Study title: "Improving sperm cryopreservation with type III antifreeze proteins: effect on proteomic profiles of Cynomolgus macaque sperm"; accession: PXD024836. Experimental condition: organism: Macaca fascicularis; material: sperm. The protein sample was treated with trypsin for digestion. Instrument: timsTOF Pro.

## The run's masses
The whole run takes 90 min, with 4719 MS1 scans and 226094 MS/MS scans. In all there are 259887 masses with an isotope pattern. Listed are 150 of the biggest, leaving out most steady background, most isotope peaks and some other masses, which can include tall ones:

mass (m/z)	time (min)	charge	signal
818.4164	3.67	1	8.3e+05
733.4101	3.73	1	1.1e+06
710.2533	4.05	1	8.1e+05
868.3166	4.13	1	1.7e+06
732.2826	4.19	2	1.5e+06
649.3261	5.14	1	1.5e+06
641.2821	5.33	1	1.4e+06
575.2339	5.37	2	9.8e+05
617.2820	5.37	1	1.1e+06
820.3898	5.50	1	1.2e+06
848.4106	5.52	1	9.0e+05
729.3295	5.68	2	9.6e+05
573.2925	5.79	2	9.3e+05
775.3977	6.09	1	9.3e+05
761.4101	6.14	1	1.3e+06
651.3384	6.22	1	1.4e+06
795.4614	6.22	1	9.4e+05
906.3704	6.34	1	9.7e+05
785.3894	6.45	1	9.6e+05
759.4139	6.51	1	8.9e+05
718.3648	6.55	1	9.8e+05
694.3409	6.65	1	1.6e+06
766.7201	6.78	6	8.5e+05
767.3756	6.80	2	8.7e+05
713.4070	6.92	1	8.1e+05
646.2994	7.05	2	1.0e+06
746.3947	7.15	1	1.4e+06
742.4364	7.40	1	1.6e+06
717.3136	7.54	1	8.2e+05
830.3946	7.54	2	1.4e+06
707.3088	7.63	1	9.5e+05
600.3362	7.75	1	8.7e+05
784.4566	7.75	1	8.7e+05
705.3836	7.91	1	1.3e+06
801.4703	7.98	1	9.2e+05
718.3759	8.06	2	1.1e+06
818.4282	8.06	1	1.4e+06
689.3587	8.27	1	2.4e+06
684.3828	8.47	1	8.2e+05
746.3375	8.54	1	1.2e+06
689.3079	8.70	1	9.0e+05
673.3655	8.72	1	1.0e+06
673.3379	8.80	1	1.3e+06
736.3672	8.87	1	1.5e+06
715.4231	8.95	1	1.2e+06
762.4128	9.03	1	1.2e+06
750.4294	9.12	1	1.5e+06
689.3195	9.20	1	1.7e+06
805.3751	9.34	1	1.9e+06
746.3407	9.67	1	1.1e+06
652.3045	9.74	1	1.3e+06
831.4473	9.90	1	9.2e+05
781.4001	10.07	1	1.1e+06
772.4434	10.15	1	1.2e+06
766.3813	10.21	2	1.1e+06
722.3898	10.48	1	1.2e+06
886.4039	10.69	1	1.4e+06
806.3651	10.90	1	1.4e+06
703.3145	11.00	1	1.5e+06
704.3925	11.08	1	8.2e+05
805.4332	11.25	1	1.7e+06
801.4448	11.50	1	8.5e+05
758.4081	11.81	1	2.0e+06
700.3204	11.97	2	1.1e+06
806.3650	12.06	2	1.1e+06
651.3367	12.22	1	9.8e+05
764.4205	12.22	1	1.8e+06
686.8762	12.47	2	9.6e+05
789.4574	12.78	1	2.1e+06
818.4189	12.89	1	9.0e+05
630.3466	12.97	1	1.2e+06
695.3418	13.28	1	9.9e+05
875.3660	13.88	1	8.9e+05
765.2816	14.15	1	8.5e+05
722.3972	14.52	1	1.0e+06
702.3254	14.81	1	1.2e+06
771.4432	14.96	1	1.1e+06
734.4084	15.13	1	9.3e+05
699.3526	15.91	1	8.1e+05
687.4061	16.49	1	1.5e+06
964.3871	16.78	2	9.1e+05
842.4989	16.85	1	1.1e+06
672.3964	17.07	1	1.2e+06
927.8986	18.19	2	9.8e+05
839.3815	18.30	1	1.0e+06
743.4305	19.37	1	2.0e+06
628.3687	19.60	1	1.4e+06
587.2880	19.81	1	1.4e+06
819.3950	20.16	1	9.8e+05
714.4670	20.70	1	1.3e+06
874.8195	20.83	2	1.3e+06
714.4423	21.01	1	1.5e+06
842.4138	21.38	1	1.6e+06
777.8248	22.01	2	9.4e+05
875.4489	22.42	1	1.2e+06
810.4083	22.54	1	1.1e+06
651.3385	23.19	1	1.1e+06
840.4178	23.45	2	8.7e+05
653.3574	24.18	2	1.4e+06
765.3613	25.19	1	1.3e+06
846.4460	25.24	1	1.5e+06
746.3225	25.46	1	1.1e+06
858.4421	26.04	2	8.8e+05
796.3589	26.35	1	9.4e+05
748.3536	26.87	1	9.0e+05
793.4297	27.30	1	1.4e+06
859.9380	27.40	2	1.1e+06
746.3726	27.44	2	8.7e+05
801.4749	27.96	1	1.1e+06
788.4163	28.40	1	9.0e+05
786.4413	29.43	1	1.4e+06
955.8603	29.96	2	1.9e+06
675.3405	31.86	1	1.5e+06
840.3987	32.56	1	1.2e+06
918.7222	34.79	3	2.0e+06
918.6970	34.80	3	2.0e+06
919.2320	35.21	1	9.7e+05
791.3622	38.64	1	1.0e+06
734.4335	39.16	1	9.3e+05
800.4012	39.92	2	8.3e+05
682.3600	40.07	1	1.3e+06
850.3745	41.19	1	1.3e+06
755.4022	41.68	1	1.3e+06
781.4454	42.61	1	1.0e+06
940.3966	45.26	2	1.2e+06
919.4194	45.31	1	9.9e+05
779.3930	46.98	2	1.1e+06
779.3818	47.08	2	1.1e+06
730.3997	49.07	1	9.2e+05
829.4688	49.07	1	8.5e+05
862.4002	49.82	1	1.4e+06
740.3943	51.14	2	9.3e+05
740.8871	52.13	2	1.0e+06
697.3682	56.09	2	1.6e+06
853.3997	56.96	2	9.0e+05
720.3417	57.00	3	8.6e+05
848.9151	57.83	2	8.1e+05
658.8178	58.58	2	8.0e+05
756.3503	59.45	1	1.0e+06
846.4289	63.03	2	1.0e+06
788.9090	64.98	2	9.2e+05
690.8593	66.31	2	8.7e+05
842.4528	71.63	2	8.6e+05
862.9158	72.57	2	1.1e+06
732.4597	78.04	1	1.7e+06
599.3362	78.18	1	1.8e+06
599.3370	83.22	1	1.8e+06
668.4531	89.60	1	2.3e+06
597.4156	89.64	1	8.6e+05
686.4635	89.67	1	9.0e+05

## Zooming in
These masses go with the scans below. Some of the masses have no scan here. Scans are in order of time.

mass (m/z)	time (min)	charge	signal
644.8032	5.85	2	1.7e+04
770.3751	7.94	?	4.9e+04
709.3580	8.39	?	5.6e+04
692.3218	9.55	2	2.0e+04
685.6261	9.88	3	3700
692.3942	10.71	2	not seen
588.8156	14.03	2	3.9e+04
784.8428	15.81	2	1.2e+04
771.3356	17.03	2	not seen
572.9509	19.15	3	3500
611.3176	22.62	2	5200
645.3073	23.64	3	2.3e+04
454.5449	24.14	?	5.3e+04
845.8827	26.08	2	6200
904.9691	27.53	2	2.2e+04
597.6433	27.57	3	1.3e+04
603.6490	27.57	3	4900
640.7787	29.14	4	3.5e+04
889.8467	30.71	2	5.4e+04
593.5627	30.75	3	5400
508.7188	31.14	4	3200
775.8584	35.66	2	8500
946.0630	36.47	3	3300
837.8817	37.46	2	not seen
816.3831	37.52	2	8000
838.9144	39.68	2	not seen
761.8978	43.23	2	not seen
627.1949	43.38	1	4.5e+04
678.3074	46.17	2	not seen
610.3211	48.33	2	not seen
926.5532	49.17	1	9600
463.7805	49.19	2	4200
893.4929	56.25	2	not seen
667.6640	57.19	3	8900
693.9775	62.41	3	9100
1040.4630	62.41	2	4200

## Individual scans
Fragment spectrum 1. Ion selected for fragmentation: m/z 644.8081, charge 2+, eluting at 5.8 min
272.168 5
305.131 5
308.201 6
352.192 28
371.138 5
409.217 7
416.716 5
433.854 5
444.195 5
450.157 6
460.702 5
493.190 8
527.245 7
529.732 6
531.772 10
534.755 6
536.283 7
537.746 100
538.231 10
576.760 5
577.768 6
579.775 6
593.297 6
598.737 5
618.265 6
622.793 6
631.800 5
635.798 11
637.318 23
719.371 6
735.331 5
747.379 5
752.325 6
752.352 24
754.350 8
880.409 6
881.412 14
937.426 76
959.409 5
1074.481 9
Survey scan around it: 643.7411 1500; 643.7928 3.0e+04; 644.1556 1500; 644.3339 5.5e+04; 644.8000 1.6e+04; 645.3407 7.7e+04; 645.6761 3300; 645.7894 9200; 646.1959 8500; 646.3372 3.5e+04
Top hit: TLHGQDTYTPR
Certainty: high
Other contenders: -
Assignments: {"y(2)": 272.168, "b(3)": 352.192, "b(4)": 409.217, "y(8)-NH3++": 460.702, "y(4)": 536.283, "y(9)++": 537.746, "p-H2O++": 635.798, "y(5)": 637.318, "b(7)-H2O": 735.331, "y(6)": 752.352, "y(7)": 880.409, "y(8)": 937.426, "y(9)": 1074.481}

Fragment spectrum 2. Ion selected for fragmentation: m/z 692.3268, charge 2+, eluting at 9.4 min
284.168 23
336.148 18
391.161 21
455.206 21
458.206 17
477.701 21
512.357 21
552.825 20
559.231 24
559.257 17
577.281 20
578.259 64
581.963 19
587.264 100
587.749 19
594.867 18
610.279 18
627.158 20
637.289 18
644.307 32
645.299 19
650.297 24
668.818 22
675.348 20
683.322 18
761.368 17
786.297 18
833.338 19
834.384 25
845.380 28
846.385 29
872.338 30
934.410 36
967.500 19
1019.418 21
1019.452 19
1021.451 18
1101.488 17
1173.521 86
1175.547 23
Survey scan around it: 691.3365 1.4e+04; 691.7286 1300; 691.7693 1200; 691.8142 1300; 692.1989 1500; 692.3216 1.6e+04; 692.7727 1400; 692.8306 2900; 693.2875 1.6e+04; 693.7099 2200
Top hit: PIGPSSSYSHSHK
Certainty: low
Other contenders: -
Assignments: {"y(2)": 284.168, "y(8)-NH3++": 458.206, "y(5)-H2O": 577.281, "y(5)-NH3": 578.259, "y(11)++": 587.264, "b(12)-H2O++": 610.279, "p-H2O++": 683.322, "y(7)": 845.380, "y(7) iso1": 846.385, "y(9)": 1019.452, "y(11)": 1173.521}

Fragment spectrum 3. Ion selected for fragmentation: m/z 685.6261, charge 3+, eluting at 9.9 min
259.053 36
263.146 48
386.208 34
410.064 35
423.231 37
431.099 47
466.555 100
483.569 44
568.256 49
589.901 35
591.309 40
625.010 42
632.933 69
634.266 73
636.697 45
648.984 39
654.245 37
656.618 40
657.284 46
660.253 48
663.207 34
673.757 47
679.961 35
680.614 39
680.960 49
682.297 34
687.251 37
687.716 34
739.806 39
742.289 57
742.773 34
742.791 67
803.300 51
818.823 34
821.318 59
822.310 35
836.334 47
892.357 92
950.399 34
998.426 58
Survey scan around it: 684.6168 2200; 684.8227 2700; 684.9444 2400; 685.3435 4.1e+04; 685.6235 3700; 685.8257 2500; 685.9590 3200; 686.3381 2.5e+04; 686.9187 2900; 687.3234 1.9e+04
Top hit: SALNSVHC(+57.02)EHVEDEGESR
Certainty: high
Other contenders: -
Assignments: {"b(10)++": 568.256, "y(16)+++": 632.933, "y(17)+++": 656.618, "y(11)++": 673.757, "p-NH3+++": 679.961, "b(12)++": 682.297, "b(13)++": 739.806, "y(12)++": 742.289, "y(12)++ iso1": 742.791, "y(7)-H2O": 803.300, "y(7)": 821.318, "y(15)++": 892.357, "b(9)": 998.426}

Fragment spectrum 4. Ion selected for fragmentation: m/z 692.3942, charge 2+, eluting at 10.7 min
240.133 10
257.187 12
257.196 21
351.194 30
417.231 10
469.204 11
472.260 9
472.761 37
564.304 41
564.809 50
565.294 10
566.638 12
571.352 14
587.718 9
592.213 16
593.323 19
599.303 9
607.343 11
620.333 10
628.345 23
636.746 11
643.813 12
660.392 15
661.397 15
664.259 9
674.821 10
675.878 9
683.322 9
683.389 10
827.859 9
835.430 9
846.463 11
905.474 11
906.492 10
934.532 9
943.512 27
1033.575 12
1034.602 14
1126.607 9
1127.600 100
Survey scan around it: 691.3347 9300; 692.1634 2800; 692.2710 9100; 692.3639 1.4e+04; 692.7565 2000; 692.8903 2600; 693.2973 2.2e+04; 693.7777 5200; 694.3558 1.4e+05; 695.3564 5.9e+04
Top hit: KKPSPGEPLVFGK
Certainty: medium
Other contenders: -
Assignments: {"b(2)": 257.196, "y(3)": 351.194, "y(9)++": 472.260, "y(11)++": 564.304, "y(11)++ iso1": 564.809, "internal PGEPLV": 593.323, "y(12)++": 628.345, "y(6)": 660.392, "p-H2O++": 683.389, "y(8)": 846.463, "b(9)": 934.532, "y(9)": 943.512, "b(10)": 1033.575, "y(11)": 1127.600}

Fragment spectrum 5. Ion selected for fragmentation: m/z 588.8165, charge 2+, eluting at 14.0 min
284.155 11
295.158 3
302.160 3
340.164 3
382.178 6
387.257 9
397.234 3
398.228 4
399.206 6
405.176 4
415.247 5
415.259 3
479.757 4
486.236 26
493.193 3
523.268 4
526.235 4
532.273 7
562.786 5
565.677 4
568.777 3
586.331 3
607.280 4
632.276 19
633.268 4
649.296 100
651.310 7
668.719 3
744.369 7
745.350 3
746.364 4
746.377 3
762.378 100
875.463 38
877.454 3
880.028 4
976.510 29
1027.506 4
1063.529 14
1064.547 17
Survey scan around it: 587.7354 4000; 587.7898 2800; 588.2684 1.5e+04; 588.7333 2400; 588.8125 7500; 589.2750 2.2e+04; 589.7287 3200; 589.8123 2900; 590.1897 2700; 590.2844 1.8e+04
Top hit: ISTLLYSSHR
Certainty: high
Other contenders: -
Assignments: {"b(3)-H2O": 284.155, "y(3)-NH3": 382.178, "a(4)": 387.257, "y(3)": 399.206, "b(4)": 415.247, "y(8)-H2O++": 479.757, "y(4)": 486.236, "y(9)-H2O++": 523.268, "y(9)++": 532.273, "y(5)-NH3": 632.276, "y(5)": 649.296, "y(6)-H2O": 744.369, "y(6)-NH3": 745.350, "y(6)": 762.378, "y(7)": 875.463, "y(8)": 976.510}

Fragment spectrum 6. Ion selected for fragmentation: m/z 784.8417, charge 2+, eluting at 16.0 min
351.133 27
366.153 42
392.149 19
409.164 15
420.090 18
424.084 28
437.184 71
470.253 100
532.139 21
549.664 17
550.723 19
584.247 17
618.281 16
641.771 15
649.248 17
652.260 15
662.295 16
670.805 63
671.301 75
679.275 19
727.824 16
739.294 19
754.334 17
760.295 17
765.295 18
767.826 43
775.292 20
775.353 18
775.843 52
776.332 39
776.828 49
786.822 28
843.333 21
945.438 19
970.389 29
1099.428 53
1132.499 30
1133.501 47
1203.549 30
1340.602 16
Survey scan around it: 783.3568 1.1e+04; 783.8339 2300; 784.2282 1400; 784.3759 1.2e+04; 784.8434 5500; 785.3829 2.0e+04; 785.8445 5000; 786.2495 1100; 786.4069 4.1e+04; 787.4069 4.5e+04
Top hit: NNHAFEEQEPPEK
Certainty: high
Other contenders: -
Assignments: {"b(3)": 366.153, "b(4)": 437.184, "y(4)": 470.253, "b(5)": 584.247, "y(11)-NH3++": 662.295, "y(11)++": 670.805, "y(11)++ iso1": 671.301, "y(12)++": 727.824, "p-H2O++": 775.843, "p-NH3++": 776.332, "p-NH3++ iso1": 776.828, "b(8)": 970.389, "b(9)": 1099.428, "y(9)": 1132.499, "y(10)": 1203.549, "y(11)": 1340.602}

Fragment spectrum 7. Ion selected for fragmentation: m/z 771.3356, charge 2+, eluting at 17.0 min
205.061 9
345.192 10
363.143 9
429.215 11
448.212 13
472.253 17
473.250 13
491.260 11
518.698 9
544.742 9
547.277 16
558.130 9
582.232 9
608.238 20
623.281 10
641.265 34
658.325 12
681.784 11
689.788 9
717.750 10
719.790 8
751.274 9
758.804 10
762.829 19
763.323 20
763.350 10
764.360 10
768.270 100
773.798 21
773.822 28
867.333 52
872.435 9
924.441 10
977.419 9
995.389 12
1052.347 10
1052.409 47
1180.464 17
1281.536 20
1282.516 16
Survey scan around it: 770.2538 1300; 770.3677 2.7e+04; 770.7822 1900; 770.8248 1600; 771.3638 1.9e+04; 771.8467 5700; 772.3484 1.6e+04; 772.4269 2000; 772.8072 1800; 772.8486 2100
Top hit: FLTQGEVC(+57.02)C(+57.02)NGTR
Certainty: medium
Other contenders: -
Assignments: {"y(4)-H2O": 429.215, "b(4)-H2O": 472.253, "b(5)": 547.277, "y(10)-NH3++": 582.232, "y(11)++": 641.265, "p-NH3++": 762.829, "y(8)": 995.389, "y(9)": 1052.409, "y(10)": 1180.464}

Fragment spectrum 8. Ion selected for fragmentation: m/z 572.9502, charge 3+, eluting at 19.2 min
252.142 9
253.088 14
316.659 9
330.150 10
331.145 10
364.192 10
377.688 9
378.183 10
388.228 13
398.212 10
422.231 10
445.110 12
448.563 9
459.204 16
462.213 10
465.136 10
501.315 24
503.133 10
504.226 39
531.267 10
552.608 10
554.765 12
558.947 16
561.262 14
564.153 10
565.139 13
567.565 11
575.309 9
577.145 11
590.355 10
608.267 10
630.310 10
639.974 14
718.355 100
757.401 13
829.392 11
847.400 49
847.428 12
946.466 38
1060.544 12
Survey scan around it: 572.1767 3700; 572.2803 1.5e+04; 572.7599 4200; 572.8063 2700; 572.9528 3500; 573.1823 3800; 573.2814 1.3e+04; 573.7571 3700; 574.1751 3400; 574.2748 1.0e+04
Top hit: HDPHK(+43.01)LVEGC(+57.02)LVGGR
Certainty: low
Other contenders: -
Assignments: {"b(2)": 253.088, "b(6)-NH3++": 377.688, "y(4)": 388.228, "y(5)": 501.315, "y(7)": 718.355, "y(8)-H2O": 829.392, "y(8)": 847.400, "y(9)": 946.466}

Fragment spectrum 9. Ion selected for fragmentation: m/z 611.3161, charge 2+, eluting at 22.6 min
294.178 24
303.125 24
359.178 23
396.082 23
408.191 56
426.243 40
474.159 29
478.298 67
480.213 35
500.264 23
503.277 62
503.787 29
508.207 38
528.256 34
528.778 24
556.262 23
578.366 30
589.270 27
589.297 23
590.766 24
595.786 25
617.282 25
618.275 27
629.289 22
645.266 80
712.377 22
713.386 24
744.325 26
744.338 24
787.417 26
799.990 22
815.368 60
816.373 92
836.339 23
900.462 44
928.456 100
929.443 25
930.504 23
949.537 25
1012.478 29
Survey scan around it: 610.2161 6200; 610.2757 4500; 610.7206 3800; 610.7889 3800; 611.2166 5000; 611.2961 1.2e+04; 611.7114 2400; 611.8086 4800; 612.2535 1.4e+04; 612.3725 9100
Top hit: SEGPHHVALFK
Certainty: high
Other contenders: -
Assignments: {"y(2)": 294.178, "b(8)++": 408.191, "y(7)++": 426.243, "y(4)": 478.298, "a(5)": 480.213, "y(9)++": 503.277, "b(5)": 508.207, "b(6)": 645.266, "b(7)": 744.338, "b(8)": 815.368, "a(9)": 900.462, "b(9)": 928.456}

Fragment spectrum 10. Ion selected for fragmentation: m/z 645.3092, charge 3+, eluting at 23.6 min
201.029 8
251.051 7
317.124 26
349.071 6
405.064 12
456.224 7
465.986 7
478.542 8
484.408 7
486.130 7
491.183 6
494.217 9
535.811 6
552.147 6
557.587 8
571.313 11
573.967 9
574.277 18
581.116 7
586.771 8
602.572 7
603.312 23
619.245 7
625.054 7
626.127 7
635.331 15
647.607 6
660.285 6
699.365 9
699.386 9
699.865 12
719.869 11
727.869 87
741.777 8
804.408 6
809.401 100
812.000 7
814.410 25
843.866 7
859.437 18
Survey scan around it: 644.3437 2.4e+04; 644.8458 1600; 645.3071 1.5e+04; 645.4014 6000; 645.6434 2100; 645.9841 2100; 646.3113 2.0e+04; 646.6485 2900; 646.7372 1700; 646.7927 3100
Top hit: GC(+57.02)VYGQEAVRPSVGPMAR
Certainty: fairly high
Other contenders: -
Assignments: {"b(3)": 317.124, "y(12)++": 635.331, "y(13)++": 699.365, "y(13)++ iso1": 699.865, "y(14)++": 727.869, "y(15)++": 809.401, "y(8)": 814.410}

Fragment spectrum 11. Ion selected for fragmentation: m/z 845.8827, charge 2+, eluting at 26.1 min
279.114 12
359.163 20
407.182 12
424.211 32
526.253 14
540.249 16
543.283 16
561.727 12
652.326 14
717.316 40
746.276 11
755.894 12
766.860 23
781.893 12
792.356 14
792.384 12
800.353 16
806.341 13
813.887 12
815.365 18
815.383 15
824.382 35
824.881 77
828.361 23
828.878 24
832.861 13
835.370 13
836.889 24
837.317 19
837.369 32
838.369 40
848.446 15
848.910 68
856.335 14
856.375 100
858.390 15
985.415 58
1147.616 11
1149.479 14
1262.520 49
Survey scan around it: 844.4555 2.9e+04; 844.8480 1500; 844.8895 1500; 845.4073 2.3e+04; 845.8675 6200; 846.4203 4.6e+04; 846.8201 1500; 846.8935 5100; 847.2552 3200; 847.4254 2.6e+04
Top hit: unassigned

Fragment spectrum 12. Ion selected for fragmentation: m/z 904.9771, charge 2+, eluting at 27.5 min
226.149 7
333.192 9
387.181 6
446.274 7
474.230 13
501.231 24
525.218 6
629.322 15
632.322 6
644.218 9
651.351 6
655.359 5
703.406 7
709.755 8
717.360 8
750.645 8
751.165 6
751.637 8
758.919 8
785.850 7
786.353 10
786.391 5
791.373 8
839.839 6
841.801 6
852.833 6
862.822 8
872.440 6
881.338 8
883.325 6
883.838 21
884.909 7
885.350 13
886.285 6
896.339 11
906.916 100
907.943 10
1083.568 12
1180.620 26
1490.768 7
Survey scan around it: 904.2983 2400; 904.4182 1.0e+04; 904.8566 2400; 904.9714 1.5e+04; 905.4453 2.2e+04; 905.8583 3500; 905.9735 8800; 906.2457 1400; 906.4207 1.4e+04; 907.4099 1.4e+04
Top hit: GGGTVEKPPPGEGVTLWK
Certainty: fairly high
Other contenders: -
Assignments: {"y(2)": 333.192, "y(3)": 446.274, "b(6)": 501.231, "b(7)": 629.322, "y(6)": 703.406, "y(8)-NH3": 872.440, "y(10)": 1083.568, "y(11)": 1180.620}

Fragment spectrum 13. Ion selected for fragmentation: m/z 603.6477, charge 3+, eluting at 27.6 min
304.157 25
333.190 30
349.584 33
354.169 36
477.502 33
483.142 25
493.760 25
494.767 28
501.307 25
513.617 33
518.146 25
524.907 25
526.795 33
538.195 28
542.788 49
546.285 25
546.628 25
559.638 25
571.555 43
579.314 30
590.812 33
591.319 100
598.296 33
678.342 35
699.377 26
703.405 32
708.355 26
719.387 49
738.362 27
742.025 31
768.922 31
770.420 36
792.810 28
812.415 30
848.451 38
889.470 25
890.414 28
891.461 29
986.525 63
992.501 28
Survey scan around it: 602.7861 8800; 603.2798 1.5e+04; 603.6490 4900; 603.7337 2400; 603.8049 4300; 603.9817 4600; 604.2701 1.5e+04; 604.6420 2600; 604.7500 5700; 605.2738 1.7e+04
Top hit: GGGTVEKPPPGEGVTLWK
Certainty: fairly high
Other contenders: -
Assignments: {"y(2)": 333.190, "b(5)-H2O": 354.169, "y(9)++": 493.760, "y(15)+++": 546.628, "y(11)++": 590.812, "y(6)": 703.405, "b(8)-H2O": 708.355, "y(13)++": 719.387, "y(14)++": 768.922, "y(8)": 889.470, "y(9)": 986.525}

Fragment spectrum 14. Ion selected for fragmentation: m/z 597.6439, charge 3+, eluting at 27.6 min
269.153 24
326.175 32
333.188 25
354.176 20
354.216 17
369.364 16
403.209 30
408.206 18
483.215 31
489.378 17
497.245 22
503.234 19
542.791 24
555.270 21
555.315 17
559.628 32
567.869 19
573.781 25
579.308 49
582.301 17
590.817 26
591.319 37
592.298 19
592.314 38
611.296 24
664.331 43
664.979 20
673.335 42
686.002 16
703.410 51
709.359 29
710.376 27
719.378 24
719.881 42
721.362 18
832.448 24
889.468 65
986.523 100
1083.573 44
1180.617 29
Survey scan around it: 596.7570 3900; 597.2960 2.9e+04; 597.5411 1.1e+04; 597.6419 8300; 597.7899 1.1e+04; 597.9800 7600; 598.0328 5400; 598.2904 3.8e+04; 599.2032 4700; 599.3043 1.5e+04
Relative to scan 13, the neutral mass is about 18.01 Da lighter. The peaks in common include scan 13's y(2), y(6), y(8), y(9) and y(11)++. Moved by the same mass, divided by the ion's charge: scan 13's y(13)++ to 710.376.
Top hit: GGGTVE(-18.01)KPPPGEGVTLWK
Certainty: low
Other contenders: GGGT(-18.01)VEKPPPGEGVTLWK [very low]
The peaks do not settle the modification site.
Assignments, assuming the first: {"y(2)": 333.188, "b(5)-H2O": 354.176, "b(9)++": 403.209, "b(6)": 483.215, "y(11)-NH3++": 582.301, "y(11)++": 590.817, "y(11)++ iso1": 591.319, "b(15)-H2O++": 664.331, "b(15)++": 673.335, "y(6)": 703.410, "y(13)++": 710.376, "b(16)-NH3++": 721.362, "y(7)": 832.448, "y(8)": 889.468, "y(9)": 986.523, "y(10)": 1083.573, "y(11)": 1180.617}

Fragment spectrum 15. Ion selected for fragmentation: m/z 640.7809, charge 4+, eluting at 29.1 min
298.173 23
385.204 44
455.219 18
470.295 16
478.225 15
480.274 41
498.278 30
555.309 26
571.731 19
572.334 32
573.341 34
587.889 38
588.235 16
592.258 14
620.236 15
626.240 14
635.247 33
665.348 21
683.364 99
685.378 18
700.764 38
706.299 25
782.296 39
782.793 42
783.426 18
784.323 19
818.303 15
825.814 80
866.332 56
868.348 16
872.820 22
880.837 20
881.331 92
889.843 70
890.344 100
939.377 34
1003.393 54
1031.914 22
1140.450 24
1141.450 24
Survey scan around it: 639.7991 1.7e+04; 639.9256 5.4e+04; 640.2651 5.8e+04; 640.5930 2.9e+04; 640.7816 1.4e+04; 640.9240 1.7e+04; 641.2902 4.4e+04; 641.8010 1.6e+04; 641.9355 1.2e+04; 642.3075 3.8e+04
Top hit: PISSIGQVQSYMEHHC(+57.02)NNSTDR
Certainty: high
Other contenders: -
Assignments: {"b(3)": 298.173, "b(4)": 385.204, "y(4)": 478.225, "b(5)-H2O": 480.274, "b(6)": 555.309, "y(5)": 592.258, "y(10)-H2O++": 626.240, "y(10)++": 635.247, "b(7)-H2O": 665.348, "b(7)": 683.364, "y(11)++": 700.764, "y(6)": 706.299, "y(12)++": 782.296, "y(12)++ iso1": 782.793, "y(13)++": 825.814, "y(7)": 866.332, "y(14)-H2O++": 880.837, "y(14)-NH3++": 881.331, "y(14)++": 889.843, "y(14)++ iso1": 890.344, "y(15)++": 939.377, "y(8)": 1003.393, "y(17)++": 1031.914, "y(9)": 1140.450, "y(9) iso1": 1141.450}

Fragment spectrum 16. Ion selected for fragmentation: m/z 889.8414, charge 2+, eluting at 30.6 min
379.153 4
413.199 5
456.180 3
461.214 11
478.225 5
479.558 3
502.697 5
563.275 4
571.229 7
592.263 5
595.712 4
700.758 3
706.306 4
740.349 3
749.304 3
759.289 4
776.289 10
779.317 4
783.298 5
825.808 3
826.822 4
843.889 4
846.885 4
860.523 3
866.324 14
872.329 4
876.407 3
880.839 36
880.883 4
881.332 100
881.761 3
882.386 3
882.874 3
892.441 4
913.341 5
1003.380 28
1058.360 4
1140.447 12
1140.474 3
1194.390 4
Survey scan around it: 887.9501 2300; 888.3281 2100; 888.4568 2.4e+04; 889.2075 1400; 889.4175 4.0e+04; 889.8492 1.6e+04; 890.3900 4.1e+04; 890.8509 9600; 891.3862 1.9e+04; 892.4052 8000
Relative to scan 15, this peptide measures about 781.43 Da lighter. The peaks in common include scan 15's y(4), y(5), y(6), y(7), y(8), y(9), y(11)++ and y(13)++.
Top hit: QSYMEHHC(+57.02)NNSTDR
Certainty: fairly high
Other contenders: -
Assignments: {"b(3)": 379.153, "y(4)": 478.225, "y(5)": 592.263, "y(11)++": 700.758, "y(6)": 706.306, "b(6)-NH3": 759.289, "b(6)": 776.289, "y(13)++": 825.808, "y(7)": 866.324, "p-H2O++": 880.839, "p-NH3++": 881.332, "b(7)": 913.341, "y(8)": 1003.380, "y(9)": 1140.447}

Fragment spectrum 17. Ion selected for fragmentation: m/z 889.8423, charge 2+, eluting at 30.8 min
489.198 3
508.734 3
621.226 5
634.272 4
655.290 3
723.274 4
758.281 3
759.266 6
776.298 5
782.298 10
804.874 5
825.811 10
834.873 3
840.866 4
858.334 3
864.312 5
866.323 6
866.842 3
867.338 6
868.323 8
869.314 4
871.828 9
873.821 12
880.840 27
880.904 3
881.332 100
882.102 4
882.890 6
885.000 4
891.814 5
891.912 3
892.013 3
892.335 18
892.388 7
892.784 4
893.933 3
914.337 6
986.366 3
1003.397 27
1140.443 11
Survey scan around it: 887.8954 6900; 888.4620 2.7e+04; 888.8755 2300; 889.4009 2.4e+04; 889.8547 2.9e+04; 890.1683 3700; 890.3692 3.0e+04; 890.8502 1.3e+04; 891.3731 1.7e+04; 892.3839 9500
Same precursor as scan 16 and at about the same time. Recurring here: that scan's b(6), y(7), y(8), y(9) and y(13)++.
Top hit: QSYMEHHC(+57.02)NNSTDR
Certainty: fairly high
Other contenders: -
Assignments: {"b(5)-H2O": 621.226, "b(6)-H2O": 758.281, "b(6)-NH3": 759.266, "b(6)": 776.298, "y(12)++": 782.298, "y(13)++": 825.811, "y(7)": 866.323, "p-H2O++": 880.840, "p-NH3++": 881.332, "y(8)-NH3": 986.366, "y(8)": 1003.397, "y(9)": 1140.443}

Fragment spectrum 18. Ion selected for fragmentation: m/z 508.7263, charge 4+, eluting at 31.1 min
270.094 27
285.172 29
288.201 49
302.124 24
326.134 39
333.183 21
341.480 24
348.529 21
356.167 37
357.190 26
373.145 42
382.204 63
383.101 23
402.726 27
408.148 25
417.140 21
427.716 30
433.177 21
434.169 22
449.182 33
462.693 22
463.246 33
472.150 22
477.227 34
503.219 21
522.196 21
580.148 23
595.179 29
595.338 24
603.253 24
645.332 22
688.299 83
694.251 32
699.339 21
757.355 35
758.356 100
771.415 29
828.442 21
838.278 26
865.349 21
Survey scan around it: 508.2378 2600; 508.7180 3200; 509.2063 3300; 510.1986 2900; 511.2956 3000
Top hit: HC(+57.02)HC(+57.02)VLGWQPPT(-18.01)C(+57.02)ELR
Certainty: very low
Other contenders: HC(+57.02)HC(+57.02)VLGWQPPTC(+57.02)E(-18.01)LR [very low]
The peaks do not settle the modification site.
Assignments, assuming the first: {"y(2)": 288.201, "b(3)-H2O": 417.140, "y(7)++": 427.716, "b(4)": 595.179, "b(5)": 694.251, "y(6)": 757.355}

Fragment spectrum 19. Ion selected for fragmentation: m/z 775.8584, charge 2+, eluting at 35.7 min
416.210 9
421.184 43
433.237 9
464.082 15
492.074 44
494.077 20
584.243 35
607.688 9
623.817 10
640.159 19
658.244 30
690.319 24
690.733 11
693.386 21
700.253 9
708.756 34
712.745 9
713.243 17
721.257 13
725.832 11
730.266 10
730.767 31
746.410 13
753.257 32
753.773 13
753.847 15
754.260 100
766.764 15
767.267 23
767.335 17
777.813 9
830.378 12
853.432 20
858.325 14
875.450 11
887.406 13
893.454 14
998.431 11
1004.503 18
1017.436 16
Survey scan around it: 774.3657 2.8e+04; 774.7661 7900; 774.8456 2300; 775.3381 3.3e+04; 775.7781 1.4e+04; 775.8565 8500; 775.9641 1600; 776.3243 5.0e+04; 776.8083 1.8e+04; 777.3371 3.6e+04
Top hit: TAC(+57.02)N(-17.03)VEEAFINTAK
Certainty: very low
Other contenders: -
Assignments: {"y(4)-NH3": 416.210, "y(4)": 433.237, "b(6)": 658.244, "y(6)": 693.386, "y(7)-H2O": 746.410, "p-NH3++": 767.335, "b(8)": 858.325, "y(8)-H2O": 875.450, "y(9)-H2O": 1004.503}

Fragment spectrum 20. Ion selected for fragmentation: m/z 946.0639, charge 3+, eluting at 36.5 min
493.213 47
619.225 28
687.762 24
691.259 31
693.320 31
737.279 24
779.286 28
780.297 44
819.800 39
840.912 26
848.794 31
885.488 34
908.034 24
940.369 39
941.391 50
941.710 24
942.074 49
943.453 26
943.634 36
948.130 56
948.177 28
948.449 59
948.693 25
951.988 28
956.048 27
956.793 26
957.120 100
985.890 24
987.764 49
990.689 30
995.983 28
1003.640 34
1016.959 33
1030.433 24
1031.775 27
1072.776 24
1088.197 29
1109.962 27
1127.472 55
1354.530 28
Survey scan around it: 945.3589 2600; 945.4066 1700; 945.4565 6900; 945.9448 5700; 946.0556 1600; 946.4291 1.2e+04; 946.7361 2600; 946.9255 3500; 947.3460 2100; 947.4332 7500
Top hit: KETC(+57.02)EMDWSDKVEAYNIDETC(+57.02)GR
Certainty: low
Other contenders: -
Assignments: {"y(4)": 493.213, "y(6)": 737.279, "y(9)": 1127.472, "y(22)++": 1354.530}

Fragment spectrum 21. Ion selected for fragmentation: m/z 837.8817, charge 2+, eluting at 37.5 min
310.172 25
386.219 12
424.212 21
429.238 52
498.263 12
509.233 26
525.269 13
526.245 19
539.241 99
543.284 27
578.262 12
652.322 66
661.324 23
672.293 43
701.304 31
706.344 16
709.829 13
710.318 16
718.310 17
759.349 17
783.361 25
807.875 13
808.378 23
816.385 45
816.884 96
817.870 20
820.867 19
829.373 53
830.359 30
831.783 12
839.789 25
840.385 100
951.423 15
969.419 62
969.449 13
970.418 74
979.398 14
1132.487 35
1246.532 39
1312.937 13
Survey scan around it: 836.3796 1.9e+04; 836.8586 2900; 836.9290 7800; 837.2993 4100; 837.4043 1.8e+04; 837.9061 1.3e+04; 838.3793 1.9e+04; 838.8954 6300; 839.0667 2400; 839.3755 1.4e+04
Top hit: ASVK(+43.01)NYEGMIDNYK
Certainty: fairly high
Other contenders: -
Assignments: {"y(2)": 310.172, "y(3)": 424.212, "b(4)": 429.238, "b(5)-H2O": 525.269, "y(4)": 539.241, "b(5)": 543.284, "y(5)": 652.322, "b(6)": 706.344, "y(6)": 783.361, "p-NH3++": 829.373, "y(7)": 840.385, "y(8)-H2O": 951.423, "y(8)": 969.419, "y(8) iso1": 970.418, "y(9)": 1132.487, "y(10)": 1246.532}

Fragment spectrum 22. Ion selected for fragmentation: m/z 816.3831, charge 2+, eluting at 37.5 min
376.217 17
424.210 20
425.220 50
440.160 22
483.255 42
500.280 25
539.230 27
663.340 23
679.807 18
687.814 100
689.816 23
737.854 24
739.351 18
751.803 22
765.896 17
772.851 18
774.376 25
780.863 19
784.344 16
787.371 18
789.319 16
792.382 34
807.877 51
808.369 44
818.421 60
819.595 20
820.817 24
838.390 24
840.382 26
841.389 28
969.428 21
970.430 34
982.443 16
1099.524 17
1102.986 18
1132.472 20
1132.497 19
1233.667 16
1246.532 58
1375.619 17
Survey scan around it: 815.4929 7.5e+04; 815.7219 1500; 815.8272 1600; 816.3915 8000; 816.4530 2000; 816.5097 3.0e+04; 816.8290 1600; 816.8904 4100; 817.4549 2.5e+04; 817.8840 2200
Against scan 21, this peptide measures about 43.00 Da lighter. Recurring here: scan 21's y(3), y(7), y(8), y(9) and y(10). Shifted by that mass: that scan's b(5) to 500.280, b(6) to 663.340.
Top hit: ASVKNYEGMIDNYK
Certainty: fairly high
Other contenders: -
Assignments: {"y(3)": 424.210, "b(5)-NH3": 483.255, "b(5)": 500.280, "b(6)": 663.340, "y(11)++": 687.814, "b(7)-H2O": 774.376, "y(13)++": 780.863, "b(7)": 792.382, "p-NH3++": 807.877, "y(7)": 840.382, "y(7) iso1": 841.389, "y(8)": 969.428, "y(9)": 1132.497, "y(10)": 1246.532}

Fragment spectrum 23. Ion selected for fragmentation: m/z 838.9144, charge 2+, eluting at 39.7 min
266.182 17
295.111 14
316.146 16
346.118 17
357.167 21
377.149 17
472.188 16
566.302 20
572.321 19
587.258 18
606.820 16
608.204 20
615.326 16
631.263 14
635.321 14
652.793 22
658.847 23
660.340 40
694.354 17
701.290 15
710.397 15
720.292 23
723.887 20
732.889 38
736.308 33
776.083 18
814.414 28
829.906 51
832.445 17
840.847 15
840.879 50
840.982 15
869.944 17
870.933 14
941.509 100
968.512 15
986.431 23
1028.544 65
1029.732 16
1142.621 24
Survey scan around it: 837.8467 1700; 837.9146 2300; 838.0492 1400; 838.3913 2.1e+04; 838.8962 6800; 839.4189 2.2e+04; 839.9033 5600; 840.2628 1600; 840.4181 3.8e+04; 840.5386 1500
Top hit: not identified

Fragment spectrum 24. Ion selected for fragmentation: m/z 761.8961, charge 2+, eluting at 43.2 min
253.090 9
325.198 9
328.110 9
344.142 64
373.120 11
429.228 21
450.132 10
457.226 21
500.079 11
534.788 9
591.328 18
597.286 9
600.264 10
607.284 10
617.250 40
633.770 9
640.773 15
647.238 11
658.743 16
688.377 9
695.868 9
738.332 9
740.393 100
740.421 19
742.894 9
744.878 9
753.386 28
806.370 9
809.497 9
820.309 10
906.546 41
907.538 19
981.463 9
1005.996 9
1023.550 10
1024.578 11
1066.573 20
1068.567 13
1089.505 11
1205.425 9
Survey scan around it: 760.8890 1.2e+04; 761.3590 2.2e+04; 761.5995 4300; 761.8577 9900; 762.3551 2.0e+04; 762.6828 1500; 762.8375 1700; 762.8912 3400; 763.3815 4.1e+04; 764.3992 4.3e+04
Top hit: DLDIC(+57.02)PLHK(+43.01)LQK
Certainty: very low
Other contenders: -
Assignments: {"b(3)": 344.142, "a(4)": 429.228, "b(4)": 457.226, "b(5)": 617.250, "y(11)-NH3++": 695.868, "p-NH3++": 753.386, "y(6)": 809.497, "y(7)": 906.546, "y(8)": 1066.573}

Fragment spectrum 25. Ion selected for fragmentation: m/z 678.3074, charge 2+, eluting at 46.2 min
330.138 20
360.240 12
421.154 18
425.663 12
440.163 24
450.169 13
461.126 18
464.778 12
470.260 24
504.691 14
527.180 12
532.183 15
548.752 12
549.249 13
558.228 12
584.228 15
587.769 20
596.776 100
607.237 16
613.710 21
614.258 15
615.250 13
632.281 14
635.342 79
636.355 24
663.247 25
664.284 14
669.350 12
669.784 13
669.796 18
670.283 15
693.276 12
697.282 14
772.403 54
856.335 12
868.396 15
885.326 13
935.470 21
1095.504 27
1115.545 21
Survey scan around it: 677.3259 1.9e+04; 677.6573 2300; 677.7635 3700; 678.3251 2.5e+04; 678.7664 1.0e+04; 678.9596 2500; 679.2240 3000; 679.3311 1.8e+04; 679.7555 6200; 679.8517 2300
Top hit: YPC(+57.02)YHSYLPR
Certainty: high
Other contenders: -
Assignments: {"b(3)": 421.154, "b(4)": 584.228, "y(9)-H2O++": 587.769, "y(9)++": 596.776, "y(5)": 635.342, "p-NH3++": 669.796, "y(6)": 772.403, "y(7)": 935.470, "y(8)": 1095.504}

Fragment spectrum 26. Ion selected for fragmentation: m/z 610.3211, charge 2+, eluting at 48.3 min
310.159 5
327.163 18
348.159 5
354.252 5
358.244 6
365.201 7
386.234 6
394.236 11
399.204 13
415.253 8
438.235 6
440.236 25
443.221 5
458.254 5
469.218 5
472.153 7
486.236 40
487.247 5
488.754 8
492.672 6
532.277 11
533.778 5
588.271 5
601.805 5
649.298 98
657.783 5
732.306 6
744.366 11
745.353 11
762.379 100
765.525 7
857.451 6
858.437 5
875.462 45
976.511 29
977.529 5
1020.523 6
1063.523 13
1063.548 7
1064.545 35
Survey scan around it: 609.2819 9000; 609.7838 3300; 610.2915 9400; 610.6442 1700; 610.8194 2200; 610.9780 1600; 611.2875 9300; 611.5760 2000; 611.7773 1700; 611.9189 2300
Against scan 5, this peptide measures about 43.01 Da heavier. The peaks in common include that scan's y(3), y(4), y(5), y(6), y(7), y(8) and y(9)++. Moved by the same mass: scan 5's b(4) to 458.254.
Top hit: (+43.01)-ISTLLYSSHR
Certainty: fairly high
Other contenders: -
Assignments: {"b(3)-H2O": 327.163, "y(3)": 399.204, "internal STLL": 415.253, "y(7)++": 438.235, "b(4)": 458.254, "y(4)": 486.236, "y(8)++": 488.754, "y(9)++": 532.277, "p-NH3++": 601.805, "y(5)": 649.298, "y(6)-H2O": 744.366, "y(6)-NH3": 745.353, "y(6)": 762.379, "y(7)-H2O": 857.451, "y(7)-NH3": 858.437, "y(7)": 875.462, "y(8)": 976.511, "y(9)": 1063.548}

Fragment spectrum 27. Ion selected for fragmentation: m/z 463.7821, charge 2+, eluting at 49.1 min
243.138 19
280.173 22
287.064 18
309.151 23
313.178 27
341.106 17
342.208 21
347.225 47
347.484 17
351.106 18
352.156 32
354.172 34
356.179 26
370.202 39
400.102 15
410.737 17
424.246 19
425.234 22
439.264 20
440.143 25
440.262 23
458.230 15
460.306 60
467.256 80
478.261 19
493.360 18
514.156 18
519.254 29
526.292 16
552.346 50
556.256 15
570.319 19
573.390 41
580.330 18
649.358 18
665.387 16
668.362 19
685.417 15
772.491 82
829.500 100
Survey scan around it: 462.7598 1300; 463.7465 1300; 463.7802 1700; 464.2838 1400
Top hit: PGAQILSIK
Certainty: high
Other contenders: -
Assignments: {"y(3)": 347.225, "b(4)": 354.172, "internal GAQI": 370.202, "a(5)": 439.264, "y(4)": 460.306, "b(5)": 467.256, "y(5)": 573.390, "b(7)-H2O": 649.358, "y(8)": 829.500}

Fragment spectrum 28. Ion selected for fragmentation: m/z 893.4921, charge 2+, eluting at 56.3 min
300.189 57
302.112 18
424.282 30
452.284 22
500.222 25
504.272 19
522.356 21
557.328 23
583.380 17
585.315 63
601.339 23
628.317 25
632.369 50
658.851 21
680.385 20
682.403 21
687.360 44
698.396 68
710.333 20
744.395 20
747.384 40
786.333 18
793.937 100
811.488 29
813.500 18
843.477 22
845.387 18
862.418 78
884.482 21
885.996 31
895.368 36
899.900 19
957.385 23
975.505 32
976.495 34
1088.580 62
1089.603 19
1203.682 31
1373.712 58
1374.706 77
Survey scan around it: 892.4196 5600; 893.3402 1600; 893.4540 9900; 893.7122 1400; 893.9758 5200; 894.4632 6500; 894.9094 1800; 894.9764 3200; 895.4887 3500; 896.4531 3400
Top hit: TVVLGDLLIDDKDTIR
Certainty: high
Other contenders: -
Assignments: {"b(3)": 300.189, "b(5)-H2O": 452.284, "y(4)": 504.272, "a(6)": 557.328, "b(6)": 585.315, "y(10)++": 601.339, "y(5)": 632.369, "y(11)++": 658.851, "b(7)-H2O": 680.385, "y(12)++": 687.360, "b(7)": 698.396, "y(6)": 747.384, "b(8)": 811.488, "y(7)-NH3": 845.387, "y(7)": 862.418, "p-H2O++": 884.482, "y(8)": 975.505, "y(9)": 1088.580, "y(12)": 1373.712, "y(12) iso1": 1374.706}

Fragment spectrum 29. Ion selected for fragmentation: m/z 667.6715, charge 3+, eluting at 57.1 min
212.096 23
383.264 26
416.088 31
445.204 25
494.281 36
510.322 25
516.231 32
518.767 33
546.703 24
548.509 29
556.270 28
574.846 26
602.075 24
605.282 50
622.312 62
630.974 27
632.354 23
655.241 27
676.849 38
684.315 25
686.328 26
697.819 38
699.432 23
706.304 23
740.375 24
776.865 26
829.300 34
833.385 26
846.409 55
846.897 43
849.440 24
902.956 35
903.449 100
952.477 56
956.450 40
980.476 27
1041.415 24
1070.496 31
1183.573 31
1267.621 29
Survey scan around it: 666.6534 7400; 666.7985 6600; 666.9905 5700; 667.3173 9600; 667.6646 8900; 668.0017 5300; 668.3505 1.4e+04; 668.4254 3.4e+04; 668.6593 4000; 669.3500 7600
Top hit: PVLPTVHYNMGGIPTNYK
Certainty: fairly high
Other contenders: -
Assignments: {"y(5)-NH3": 605.282, "y(5)": 622.312, "y(12)++": 697.819, "y(15)++": 846.409, "y(8)": 849.440, "y(16)++": 902.956, "y(17)++": 952.477, "y(9)": 980.476}

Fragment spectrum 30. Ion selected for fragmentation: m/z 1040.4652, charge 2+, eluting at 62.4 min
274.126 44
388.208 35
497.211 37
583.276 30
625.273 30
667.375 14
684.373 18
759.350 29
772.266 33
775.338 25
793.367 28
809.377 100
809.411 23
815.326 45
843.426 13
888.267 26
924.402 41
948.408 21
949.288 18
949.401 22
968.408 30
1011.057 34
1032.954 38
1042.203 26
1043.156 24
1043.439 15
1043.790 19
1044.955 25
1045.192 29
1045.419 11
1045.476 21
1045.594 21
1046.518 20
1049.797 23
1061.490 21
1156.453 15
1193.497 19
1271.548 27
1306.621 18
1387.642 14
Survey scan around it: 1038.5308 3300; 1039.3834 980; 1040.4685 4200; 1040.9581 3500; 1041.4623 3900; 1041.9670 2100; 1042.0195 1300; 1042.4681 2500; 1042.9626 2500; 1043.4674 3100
Top hit: ALMALC(+57.02)DLMHDPEC(+57.02)IYK
Certainty: fairly high
Other contenders: -
Assignments: {"internal DLMH": 497.211, "y(4)": 583.276, "b(7)": 775.338, "y(6)": 809.377, "y(7)": 924.402, "y(15)++": 948.408, "y(8)-H2O": 1043.439, "b(11)": 1271.548}

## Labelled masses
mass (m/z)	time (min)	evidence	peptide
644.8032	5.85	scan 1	TLHGQDTYTPR
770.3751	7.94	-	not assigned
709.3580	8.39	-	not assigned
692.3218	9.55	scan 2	PIGPSSSYSHSHK (uncertain)
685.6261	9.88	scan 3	SALNSVHC(+57.02)EHVEDEGESR
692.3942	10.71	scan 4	KKPSPGEPLVFGK (uncertain)
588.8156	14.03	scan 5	ISTLLYSSHR
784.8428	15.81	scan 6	NNHAFEEQEPPEK
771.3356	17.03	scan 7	FLTQGEVC(+57.02)C(+57.02)NGTR (uncertain)
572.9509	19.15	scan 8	HDPHK(+43.01)LVEGC(+57.02)LVGGR (only a guess)
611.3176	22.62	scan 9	SEGPHHVALFK
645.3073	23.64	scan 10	GC(+57.02)VYGQEAVRPSVGPMAR
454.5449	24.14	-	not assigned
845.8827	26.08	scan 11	not assigned
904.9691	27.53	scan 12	GGGTVEKPPPGEGVTLWK
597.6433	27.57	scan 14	GGGTVE(-18.01)KPPPGEGVTLWK (site uncertain)
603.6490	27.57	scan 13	GGGTVEKPPPGEGVTLWK
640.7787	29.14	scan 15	PISSIGQVQSYMEHHC(+57.02)NNSTDR
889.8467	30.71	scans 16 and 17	QSYMEHHC(+57.02)NNSTDR
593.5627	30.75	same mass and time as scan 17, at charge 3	QSYMEHHC(+57.02)NNSTDR
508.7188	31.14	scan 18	HC(+57.02)HC(+57.02)VLGWQPPT(-18.01)C(+57.02)ELR (only a guess)
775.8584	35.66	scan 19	TAC(+57.02)N(-17.03)VEEAFINTAK (only a guess)
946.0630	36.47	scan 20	KETC(+57.02)EMDWSDKVEAYNIDETC(+57.02)GR (uncertain)
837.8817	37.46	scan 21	ASVK(+43.01)NYEGMIDNYK
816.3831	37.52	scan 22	ASVKNYEGMIDNYK
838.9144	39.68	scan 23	not assigned
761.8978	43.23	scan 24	DLDIC(+57.02)PLHK(+43.01)LQK (only a guess)
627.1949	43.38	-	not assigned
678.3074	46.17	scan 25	YPC(+57.02)YHSYLPR
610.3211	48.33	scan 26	(+43.01)-ISTLLYSSHR
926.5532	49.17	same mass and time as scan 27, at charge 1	PGAQILSIK
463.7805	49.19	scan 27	PGAQILSIK
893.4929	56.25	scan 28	TVVLGDLLIDDKDTIR
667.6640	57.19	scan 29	PVLPTVHYNMGGIPTNYK
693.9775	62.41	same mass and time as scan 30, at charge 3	ALMALC(+57.02)DLMHDPEC(+57.02)IYK
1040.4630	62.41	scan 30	ALMALC(+57.02)DLMHDPEC(+57.02)IYK